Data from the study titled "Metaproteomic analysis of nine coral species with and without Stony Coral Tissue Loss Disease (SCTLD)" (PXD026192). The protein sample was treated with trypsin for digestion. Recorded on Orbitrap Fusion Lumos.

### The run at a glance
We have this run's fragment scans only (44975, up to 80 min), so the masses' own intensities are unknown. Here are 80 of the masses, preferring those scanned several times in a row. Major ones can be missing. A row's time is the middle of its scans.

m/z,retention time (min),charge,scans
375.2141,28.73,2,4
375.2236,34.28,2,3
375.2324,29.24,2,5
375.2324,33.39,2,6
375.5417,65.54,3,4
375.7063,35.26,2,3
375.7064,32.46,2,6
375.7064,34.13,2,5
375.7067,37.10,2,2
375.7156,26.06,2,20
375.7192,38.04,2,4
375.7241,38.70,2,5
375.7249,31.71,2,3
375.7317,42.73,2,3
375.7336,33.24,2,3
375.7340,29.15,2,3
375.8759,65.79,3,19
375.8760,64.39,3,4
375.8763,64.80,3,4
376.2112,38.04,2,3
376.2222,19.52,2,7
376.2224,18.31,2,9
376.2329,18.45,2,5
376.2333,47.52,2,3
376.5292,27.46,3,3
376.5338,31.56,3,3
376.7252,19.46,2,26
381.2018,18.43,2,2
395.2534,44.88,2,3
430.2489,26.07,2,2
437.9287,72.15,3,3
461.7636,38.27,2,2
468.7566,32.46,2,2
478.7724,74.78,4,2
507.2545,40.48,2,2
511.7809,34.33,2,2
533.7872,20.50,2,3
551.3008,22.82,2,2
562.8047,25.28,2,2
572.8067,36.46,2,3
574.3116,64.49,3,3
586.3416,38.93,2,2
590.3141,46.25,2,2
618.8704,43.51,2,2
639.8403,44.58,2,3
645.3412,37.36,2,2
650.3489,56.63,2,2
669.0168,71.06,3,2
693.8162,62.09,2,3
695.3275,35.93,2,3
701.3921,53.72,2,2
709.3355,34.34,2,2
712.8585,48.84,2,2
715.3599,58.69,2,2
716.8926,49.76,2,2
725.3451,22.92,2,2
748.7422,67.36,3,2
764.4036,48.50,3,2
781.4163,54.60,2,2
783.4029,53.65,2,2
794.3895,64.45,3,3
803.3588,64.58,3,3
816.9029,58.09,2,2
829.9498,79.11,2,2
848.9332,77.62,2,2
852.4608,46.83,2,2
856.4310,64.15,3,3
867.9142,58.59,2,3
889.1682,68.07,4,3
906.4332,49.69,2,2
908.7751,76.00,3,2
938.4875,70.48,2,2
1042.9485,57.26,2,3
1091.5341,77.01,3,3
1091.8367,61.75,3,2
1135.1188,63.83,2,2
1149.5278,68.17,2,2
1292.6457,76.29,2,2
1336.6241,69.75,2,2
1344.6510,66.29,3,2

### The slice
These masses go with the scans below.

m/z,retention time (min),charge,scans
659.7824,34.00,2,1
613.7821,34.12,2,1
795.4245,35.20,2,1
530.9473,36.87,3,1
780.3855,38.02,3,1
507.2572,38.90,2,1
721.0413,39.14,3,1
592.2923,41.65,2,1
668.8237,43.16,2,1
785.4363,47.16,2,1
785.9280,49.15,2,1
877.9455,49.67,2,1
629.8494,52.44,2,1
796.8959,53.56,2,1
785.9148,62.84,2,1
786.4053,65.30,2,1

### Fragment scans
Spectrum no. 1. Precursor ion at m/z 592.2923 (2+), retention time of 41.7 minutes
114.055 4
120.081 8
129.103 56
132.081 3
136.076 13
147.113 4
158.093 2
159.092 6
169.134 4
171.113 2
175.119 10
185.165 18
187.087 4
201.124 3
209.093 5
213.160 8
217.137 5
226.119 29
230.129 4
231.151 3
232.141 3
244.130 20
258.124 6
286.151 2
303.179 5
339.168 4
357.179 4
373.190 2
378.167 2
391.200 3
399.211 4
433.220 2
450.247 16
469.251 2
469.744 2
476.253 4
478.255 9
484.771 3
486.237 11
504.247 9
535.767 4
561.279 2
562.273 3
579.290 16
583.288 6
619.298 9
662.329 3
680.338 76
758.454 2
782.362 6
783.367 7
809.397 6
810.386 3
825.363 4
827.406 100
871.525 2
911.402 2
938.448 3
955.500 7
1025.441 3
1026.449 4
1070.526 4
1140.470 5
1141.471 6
Possible identities: {"(+42.01)-ADKFTEFAGR": 0.99}
Peak assignments:
ion	m/z
b1	114.055
imm. F	120.081
y1-NH3	158.093
y1	175.119
y2	232.141
internal-DK	244.130
y3-NH3	286.151
y3	303.179
b3-H2O	339.168
b3	357.179
internal-FTE	378.167
internal-DKF	391.200
y4-NH3	433.220
y4	450.247
y8-H2O^2+	469.251
y8-NH3^2+	469.744
a4	476.253
y8^2+	478.255
b4-H2O	486.237
b4	504.247
y9^2+	535.767
y5-H2O	561.279
y5	579.290
precursor-H2O^2+	583.288
y6-H2O	662.329
y6	680.338
y7-H2O	809.397
y7-NH3	810.386
y7	827.406
y8	955.500
y9	1070.526

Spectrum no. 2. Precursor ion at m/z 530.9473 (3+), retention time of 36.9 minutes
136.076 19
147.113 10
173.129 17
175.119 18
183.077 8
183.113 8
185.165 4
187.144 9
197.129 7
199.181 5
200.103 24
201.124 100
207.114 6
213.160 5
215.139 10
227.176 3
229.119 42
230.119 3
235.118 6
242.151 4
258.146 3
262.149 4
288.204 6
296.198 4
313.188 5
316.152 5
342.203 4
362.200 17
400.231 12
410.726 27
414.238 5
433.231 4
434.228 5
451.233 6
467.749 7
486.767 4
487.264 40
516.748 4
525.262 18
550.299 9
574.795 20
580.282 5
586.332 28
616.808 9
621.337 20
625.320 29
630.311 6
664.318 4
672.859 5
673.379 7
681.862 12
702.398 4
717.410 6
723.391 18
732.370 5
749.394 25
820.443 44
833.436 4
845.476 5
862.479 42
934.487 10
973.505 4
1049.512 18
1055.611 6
Possible identities: {"DLLTVN(+0.98)NPHVSPQR": 0.98}
Peak assignments:
ion	m/z
y1	175.119
internal-LT-CO	187.144
internal-LT-H2O	197.129
internal-LL-CO	199.181
a2	201.124
internal-LT	215.139
internal-LL	227.176
b2	229.119
internal-PH	235.118
internal-TVN(+0.98)	316.152
b3	342.203
y6^2+	362.200
y3	400.231
y7^2+	410.726
y8^2+	467.749
y4	487.264
y9-NH3^2+	516.748
y9^2+	525.262
y10^2+	574.795
y5	586.332
y11-NH3^2+	616.808
y11^2+	625.320
y12-H2O^2+	672.859
y12^2+	681.862
y6	723.391
y7	820.443
y8	934.487
y9	1049.512

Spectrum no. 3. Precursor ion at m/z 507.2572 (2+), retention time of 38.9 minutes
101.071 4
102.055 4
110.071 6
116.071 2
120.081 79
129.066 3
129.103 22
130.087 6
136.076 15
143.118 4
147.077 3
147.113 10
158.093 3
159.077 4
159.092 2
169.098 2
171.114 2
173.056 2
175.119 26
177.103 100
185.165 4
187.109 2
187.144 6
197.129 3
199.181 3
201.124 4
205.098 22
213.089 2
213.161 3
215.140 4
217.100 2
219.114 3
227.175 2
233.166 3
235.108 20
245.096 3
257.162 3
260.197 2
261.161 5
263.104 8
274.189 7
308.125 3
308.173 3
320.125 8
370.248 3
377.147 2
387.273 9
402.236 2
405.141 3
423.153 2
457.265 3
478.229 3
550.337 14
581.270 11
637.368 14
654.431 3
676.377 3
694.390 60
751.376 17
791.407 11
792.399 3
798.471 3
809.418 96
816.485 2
Possible identities: {"GFDGSYLVR": 0.99}
Peak assignments:
ion	m/z
imm. F	120.081
imm. Y	136.076
y1-NH3	158.093
internal-DG	173.056
y1	175.119
a2	177.103
internal-LV-CO	185.165
b2	205.098
internal-LV	213.161
internal-FD-CO	235.108
y2-NH3	257.162
internal-FD	263.104
y2	274.189
internal-GSY	308.125
b3	320.125
y3-NH3	370.248
b4	377.147
y3	387.273
internal-DGSY	423.153
y4	550.337
y5	637.368
y6-H2O	676.377
y6	694.390
y7-H2O	791.407
y7-NH3	792.399
y7	809.418

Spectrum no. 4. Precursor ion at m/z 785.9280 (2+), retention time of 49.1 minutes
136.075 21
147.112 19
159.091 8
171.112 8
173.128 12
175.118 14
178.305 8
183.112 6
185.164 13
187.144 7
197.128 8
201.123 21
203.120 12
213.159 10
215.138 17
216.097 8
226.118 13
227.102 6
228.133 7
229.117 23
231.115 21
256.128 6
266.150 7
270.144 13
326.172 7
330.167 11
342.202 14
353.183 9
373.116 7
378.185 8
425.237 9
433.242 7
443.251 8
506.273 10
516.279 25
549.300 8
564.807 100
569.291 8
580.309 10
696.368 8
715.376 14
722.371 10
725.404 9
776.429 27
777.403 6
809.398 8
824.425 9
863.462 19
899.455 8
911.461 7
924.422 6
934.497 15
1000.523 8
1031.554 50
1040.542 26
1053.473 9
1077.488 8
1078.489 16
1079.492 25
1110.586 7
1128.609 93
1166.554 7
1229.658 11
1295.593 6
Possible identities: {"LN(+0.98)ITPPASPVFGASAK": 0.98}
Peak assignments:
ion	m/z
y1	147.112
internal-IT-CO	187.144
internal-PV	197.128
a2	201.123
internal-IT	215.138
internal-GAS	216.097
b2	229.117
internal-PAS	256.128
internal-PPA	266.150
internal-N(+0.98)IT	330.167
b3	342.202
internal-PPAS	353.183
b4-H2O	425.237
y5	433.242
b4	443.251
y11^2+	516.279
internal-PPASPV	549.300
y12^2+	564.807
y6	580.309
y8	776.429
precursor-NH3^2+	777.403
y9	863.462
y10	934.497
y11	1031.554
y12-H2O	1110.586
y12	1128.609
y13	1229.658

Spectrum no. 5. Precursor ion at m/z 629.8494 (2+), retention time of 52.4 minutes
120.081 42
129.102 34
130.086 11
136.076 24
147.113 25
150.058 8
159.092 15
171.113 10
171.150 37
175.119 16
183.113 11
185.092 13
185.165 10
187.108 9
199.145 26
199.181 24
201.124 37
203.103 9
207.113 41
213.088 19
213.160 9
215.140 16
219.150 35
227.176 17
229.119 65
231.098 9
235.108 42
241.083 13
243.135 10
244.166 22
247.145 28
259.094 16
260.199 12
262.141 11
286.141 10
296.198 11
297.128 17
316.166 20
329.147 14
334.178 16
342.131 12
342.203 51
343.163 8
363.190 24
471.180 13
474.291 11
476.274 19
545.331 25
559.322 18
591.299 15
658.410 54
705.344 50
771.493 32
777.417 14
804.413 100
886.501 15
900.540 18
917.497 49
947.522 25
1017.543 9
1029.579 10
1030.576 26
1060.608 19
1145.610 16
Possible identities: {"LDLLVNDLTDK": 0.99}
Peak assignments:
ion	m/z
y1-H2O	129.102
y1-NH3	130.086
y1	147.113
a2	201.124
b2	229.119
y2	262.141
internal-VND	329.147
b3	342.203
internal-NDL	343.163
y3	363.190
y4	476.274
y5	591.299
y6	705.344
y7	804.413
y8	917.497
y9	1030.576
y10	1145.610

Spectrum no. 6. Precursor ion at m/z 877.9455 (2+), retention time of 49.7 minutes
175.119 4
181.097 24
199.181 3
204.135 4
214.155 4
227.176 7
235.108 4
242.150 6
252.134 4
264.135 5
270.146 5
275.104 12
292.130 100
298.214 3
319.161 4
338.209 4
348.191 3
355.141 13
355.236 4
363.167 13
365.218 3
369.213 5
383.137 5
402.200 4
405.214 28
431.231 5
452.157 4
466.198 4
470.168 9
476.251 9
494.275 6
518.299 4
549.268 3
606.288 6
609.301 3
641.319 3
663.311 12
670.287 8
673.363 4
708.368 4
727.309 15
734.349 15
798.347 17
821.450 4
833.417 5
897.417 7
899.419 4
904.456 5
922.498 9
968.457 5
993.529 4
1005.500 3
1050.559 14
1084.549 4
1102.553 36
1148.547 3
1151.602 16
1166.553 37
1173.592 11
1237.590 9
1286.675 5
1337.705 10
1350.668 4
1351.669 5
Possible identities: {"YQILAPTAVAGGFM(+15.99)DGK": 0.99}
Peak assignments:
ion	m/z
internal-IL-CO	199.181
y2	204.135
internal-QI-CO	214.155
internal-IL	227.176
internal-QI	242.150
internal-APT-H2O	252.134
a2	264.135
internal-APT	270.146
b2-NH3	275.104
b2	292.130
internal-ILA	298.214
y3	319.161
internal-QIL	355.236
internal-PTAV	369.213
y4-CH4SO	402.200
b3	405.214
y4	466.198
b4	518.299
y5-CH4SO	549.268
y6-CH4SO	606.288
y7-CH4SO	663.311
y6	670.287
y7	727.309
y8-CH4SO	734.349
y8	798.347
y9-CH4SO	833.417
y9	897.417
y10-CH4SO	904.456
y10	968.457
y11-CH4SO	1005.500
y12-CH4SO	1102.553
y12-H2O	1148.547
y12	1166.553
y13-CH4SO	1173.592
y13	1237.590
y14-CH4SO	1286.675
y14	1350.668
y14 13C	1351.669

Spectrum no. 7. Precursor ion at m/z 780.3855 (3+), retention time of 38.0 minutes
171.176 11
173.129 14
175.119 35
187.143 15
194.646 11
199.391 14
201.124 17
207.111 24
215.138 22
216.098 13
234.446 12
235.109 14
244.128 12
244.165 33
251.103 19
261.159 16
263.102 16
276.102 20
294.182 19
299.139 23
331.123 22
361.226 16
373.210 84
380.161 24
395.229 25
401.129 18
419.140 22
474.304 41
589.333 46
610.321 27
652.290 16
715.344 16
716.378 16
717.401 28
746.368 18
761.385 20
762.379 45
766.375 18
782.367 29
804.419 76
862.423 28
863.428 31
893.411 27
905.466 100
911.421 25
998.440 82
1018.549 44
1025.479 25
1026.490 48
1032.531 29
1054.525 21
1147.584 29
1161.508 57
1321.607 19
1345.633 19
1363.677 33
Possible identities: {"GAM(+15.99)TTEQIKN(+0.98)TELTSQDIVSR": 0.95}
Peak assignments:
ion	m/z
y1	175.119
b3	276.102
y3	361.226
y4	474.304
y5	589.333
b12-H2O^2+	652.290
y6	717.401
y20^3+	761.385
y7	804.419
y8	905.466
y9	1018.549
y18^2+	1032.531
y10	1147.584
b12	1321.607
y12-H2O	1345.633
y12	1363.677

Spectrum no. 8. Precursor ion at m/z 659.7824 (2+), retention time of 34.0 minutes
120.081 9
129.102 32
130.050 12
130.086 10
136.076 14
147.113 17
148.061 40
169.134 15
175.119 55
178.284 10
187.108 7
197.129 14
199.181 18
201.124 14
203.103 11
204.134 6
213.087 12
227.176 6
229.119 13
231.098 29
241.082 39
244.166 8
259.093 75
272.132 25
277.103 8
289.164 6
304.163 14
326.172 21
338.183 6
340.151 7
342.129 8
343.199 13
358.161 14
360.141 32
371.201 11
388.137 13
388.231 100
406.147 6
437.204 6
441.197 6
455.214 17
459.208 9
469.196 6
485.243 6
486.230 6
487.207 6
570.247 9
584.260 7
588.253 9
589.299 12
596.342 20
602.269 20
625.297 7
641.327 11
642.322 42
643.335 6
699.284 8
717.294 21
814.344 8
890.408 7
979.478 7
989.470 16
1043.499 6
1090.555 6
Possible identities: {"TEEVEEPVEEE": 0.99}
Peak assignments:
ion	m/z
y1-H2O	130.050
y1	148.061
a2	203.103
b2-H2O	213.087
b2	231.098
y2-H2O	259.093
y2	277.103
internal-EPV	326.172
internal-EEV-H2O	340.151
b3-H2O	342.129
internal-EEV	358.161
b3	360.141
y3-H2O	388.137
y3	406.147
b4-H2O	441.197
internal-VEEP	455.214
b4	459.208
y4-H2O	487.207
b5-H2O	570.247
y5-H2O	584.260
b5	588.253
y5	602.269
b6-H2O	699.284
b6	717.294
b7	814.344

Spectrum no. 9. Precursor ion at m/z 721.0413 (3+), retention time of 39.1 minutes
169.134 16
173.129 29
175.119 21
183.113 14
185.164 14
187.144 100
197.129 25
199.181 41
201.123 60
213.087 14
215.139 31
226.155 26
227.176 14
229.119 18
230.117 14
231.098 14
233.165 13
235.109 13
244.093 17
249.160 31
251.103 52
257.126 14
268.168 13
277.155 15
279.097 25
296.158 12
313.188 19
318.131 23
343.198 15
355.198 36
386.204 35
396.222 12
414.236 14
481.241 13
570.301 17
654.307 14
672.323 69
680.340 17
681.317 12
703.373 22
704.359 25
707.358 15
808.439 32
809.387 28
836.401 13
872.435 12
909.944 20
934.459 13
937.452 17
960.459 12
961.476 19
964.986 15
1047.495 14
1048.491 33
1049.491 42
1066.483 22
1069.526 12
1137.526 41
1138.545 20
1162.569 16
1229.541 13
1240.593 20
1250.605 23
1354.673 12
Possible identities: no confident match

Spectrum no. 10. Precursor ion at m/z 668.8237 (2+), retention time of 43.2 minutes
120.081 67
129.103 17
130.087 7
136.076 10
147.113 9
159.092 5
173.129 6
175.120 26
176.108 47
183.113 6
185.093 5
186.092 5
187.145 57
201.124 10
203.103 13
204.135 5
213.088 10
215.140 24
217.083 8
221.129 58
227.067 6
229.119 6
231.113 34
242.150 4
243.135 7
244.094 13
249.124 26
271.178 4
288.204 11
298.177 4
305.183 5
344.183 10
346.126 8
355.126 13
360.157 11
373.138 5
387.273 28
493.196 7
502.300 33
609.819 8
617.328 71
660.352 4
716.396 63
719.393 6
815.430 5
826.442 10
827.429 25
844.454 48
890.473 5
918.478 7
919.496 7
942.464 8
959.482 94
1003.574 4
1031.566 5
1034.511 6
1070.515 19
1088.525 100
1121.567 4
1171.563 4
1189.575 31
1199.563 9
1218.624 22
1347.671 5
Possible identities: {"FTEDQVDDVLR": 0.99}
Peak assignments:
ion	m/z
imm. F	120.081
y1	175.120
a2	221.129
b2-H2O	231.113
internal-DQ	244.094
b2	249.124
y2-NH3	271.178
y2	288.204
internal-TED	346.126
internal-EDQ-H2O	355.126
b3-H2O	360.157
internal-EDQ	373.138
y3	387.273
b4	493.196
y4	502.300
y5	617.328
y6	716.396
y7-H2O	826.442
y7-NH3	827.429
y7	844.454
y8-NH3	942.464
y8	959.482
y9-H2O	1070.515
y9	1088.525
y10-H2O	1171.563
y10	1189.575

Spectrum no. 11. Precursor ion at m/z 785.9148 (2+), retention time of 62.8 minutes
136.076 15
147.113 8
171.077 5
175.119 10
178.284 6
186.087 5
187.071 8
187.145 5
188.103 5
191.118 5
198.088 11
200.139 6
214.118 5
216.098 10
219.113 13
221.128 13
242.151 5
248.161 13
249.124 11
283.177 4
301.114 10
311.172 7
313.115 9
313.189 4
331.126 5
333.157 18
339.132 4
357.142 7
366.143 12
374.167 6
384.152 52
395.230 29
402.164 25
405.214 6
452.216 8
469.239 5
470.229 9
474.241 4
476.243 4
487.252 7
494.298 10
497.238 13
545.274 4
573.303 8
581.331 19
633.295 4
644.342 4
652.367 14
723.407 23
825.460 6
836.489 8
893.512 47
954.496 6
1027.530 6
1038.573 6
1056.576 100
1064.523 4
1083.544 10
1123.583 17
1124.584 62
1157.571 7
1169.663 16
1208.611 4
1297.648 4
Possible identities: {"AN(+0.98)NTIYGLAASVFTK": 0.65, "ANN(+0.98)TIYGLAASVFTK": 0.30}
The site of the modification is ambiguous.
Peak assignments (best match):
ion	m/z
imm. Y	136.076
y1	147.113
b2	187.071
internal-NT-CO	188.103
internal-NT-H2O	198.088
internal-NT	216.098
internal-FT-CO	221.128
internal-GLA	242.151
y2	248.161
internal-FT	249.124
b3	301.114
internal-N(+0.98)NT-H2O	313.115
internal-GLAA	313.189
internal-N(+0.98)NT	331.126
a4	374.167
b4-H2O	384.152
y3	395.230
b4	402.164
internal-YGLA	405.214
y4	494.298
b5-H2O	497.238
y5	581.331
y6	652.367
y7	723.407
y8	836.489
y9	893.512
y10-H2O	1038.573
y10	1056.576
y11	1169.663

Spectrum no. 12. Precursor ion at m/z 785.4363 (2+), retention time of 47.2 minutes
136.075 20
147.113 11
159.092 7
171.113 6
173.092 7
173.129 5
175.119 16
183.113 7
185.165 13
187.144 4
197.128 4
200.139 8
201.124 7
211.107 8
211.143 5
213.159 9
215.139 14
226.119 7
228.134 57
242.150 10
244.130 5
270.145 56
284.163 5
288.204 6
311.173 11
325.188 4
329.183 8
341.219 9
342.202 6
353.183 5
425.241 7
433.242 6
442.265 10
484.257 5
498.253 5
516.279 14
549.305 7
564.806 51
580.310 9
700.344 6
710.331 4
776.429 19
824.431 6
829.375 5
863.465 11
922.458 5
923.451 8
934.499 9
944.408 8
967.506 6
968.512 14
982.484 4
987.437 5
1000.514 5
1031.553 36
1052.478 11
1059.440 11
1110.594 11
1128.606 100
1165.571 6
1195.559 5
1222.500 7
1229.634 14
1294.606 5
Against scan 4, this peptide measures about 0.98 Da lighter. Shared peaks include that scan's y6, y8, y9, y10, y11, y11^2+, y12 and y12^2+. Moved by the same mass: that scan's b2 to 228.134, b3 to 341.219, b4 to 442.265.
Possible identities: {"LNITPPASPVFGASAK": 0.99}
Peak assignments:
ion	m/z
y1	147.113
internal-IT-CO	187.144
internal-PV	197.128
a2	200.139
y2-NH3	201.124
b2-NH3	211.107
internal-IT	215.139
b2	228.134
internal-SPV	284.163
internal-NIT-H2O	311.173
internal-NIT	329.183
b3	341.219
internal-PPAS	353.183
b4-NH3	425.241
y5	433.242
b4	442.265
y11^2+	516.279
internal-PPASPV	549.305
y12^2+	564.806
y6	580.310
y8	776.429
y9	863.465
y10	934.499
y11	1031.553
y12-H2O	1110.594
y12	1128.606

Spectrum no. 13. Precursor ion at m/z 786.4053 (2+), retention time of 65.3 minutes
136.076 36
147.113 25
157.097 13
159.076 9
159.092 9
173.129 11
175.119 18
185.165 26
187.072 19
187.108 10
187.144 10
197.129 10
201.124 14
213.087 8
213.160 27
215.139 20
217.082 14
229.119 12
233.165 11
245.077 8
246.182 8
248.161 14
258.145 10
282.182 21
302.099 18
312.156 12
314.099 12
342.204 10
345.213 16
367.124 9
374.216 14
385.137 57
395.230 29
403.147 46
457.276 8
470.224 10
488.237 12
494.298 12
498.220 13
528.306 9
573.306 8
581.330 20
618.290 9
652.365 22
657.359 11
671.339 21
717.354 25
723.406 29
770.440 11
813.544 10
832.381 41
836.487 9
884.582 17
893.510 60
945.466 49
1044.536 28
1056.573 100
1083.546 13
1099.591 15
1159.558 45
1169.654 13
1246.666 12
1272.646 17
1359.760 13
Possible identities: {"AN(+0.98)N(+0.98)TIYGLAASVFTK": 0.98}
Peak assignments:
ion	m/z
imm. Y	136.076
y1	147.113
a2	159.076
b2	187.072
internal-SV	187.108
internal-TI-CO	187.144
internal-TI-H2O	197.129
internal-TI	215.139
internal-N(+0.98)T	217.082
y2	248.161
internal-ASV	258.145
b3	302.099
b4-H2O	385.137
y3	395.230
b4	403.147
y4	494.298
b5-H2O	498.220
y5	581.330
y6	652.365
y7	723.406
b8-NH3	832.381
y8	836.487
y9	893.510
y10	1056.573
b12-H2O	1159.558
y11	1169.654

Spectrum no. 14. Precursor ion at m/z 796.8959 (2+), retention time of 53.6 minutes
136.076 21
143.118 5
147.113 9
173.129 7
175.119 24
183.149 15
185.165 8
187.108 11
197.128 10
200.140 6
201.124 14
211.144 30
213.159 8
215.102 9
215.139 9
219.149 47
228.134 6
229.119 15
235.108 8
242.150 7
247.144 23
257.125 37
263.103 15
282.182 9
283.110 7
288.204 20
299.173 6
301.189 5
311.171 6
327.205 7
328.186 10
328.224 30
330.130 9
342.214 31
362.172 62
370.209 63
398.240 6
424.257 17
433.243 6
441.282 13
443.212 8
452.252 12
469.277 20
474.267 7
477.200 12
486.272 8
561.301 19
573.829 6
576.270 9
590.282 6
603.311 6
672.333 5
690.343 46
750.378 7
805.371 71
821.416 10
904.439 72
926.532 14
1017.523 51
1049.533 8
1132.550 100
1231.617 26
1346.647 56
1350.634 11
Possible identities: {"VFN(+0.98)VDLVDESGEIR": 0.99}
Peak assignments:
ion	m/z
y1	175.119
internal-LV-CO	185.165
internal-N(+0.98)V-CO	187.108
internal-DL-CO	201.124
internal-LV	213.159
internal-N(+0.98)V	215.102
a2	219.149
internal-DL	229.119
internal-FN(+0.98)-CO	235.108
b2	247.144
internal-FN(+0.98)	263.103
y2	288.204
internal-VDL	328.186
internal-N(+0.98)VD	330.130
b3	362.172
internal-N(+0.98)VDL	443.212
y4	474.267
internal-FN(+0.98)VD	477.200
y5	561.301
b5	576.270
y6	690.343
y7	805.371
y8	904.439
y9	1017.523
y10	1132.550
y11	1231.617
y12	1346.647

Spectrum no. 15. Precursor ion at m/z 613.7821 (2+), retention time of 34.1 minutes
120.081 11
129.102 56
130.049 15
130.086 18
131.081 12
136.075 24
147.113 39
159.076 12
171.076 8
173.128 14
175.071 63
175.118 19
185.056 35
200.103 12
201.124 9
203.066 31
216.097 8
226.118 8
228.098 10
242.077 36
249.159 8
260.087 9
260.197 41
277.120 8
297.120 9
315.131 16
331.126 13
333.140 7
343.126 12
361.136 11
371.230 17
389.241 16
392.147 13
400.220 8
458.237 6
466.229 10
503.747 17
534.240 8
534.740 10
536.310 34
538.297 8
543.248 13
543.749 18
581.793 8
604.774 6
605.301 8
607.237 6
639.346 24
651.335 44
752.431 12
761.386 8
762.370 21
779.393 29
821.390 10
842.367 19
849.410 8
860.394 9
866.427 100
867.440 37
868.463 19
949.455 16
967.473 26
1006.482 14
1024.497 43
Possible identities: {"DSGTSQDFELK": 0.99}
Peak assignments:
ion	m/z
imm. F	120.081
y1-H2O	129.102
y1-NH3	130.086
internal-GT-CO	131.081
y1	147.113
internal-GT	159.076
a2	175.071
b2-H2O	185.056
b2	203.066
internal-SQ	216.097
b3-H2O	242.077
b3	260.087
y2	260.197
internal-FE	277.120
internal-SQD	331.126
a4	333.140
b4-H2O	343.126
b4	361.136
y3-H2O	371.230
y3	389.241
internal-DFE	392.147
y9-H2O^2+	503.747
y4	536.310
precursor-H2O^2+	604.774
y5	651.335
y6-H2O	761.386
y6-NH3	762.370
y6	779.393
y7	866.427
y8-H2O	949.455
y8	967.473
y9-H2O	1006.482
y9	1024.497

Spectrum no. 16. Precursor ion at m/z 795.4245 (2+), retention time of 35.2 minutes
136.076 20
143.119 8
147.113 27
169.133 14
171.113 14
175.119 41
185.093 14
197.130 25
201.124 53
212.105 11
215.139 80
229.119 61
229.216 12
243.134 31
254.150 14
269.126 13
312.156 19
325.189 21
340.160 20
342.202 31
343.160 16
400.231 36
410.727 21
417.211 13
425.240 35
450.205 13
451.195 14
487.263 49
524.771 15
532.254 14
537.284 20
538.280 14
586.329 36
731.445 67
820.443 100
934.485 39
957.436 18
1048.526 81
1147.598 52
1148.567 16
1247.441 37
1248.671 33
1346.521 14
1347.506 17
Relative to scan 2, this peptide measures about 0.99 Da lighter. Recurring here: scan 2's b3, y1, y3, y4, y5, y7, y7^2+ and y8. Shifted by that mass, divided by the ion's charge: scan 2's y9 to 1048.526, y9^2+ to 524.771.
Possible identities: {"DLLTVNNPHVSPQR": 0.99}
Peak assignments:
ion	m/z
y1	175.119
internal-SP	185.093
internal-LT-H2O	197.130
a2	201.124
internal-LT	215.139
b2	229.119
b3	342.202
y3	400.231
y7^2+	410.727
b4-H2O	425.240
y4	487.263
y9^2+	524.771
y5	586.329
y7	820.443
y8	934.485
y9	1048.526
y10	1147.598

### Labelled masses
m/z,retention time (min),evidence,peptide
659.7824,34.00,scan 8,TEEVEEPVEEE
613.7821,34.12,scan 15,DSGTSQDFELK
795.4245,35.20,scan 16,DLLTVNNPHVSPQR
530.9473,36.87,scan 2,DLLTVN(+0.98)NPHVSPQR
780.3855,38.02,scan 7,GAM(+15.99)TTEQIKN(+0.98)TELTSQDIVSR
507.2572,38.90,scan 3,GFDGSYLVR
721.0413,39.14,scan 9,no label
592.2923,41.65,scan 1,(+42.01)-ADKFTEFAGR
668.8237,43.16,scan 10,FTEDQVDDVLR
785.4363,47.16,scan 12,LNITPPASPVFGASAK
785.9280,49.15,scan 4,LN(+0.98)ITPPASPVFGASAK
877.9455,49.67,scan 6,YQILAPTAVAGGFM(+15.99)DGK
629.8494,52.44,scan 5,LDLLVNDLTDK
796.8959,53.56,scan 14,VFN(+0.98)VDLVDESGEIR
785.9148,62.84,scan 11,AN(+0.98)NTIYGLAASVFTK (site uncertain)
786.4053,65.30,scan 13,AN(+0.98)N(+0.98)TIYGLAASVFTK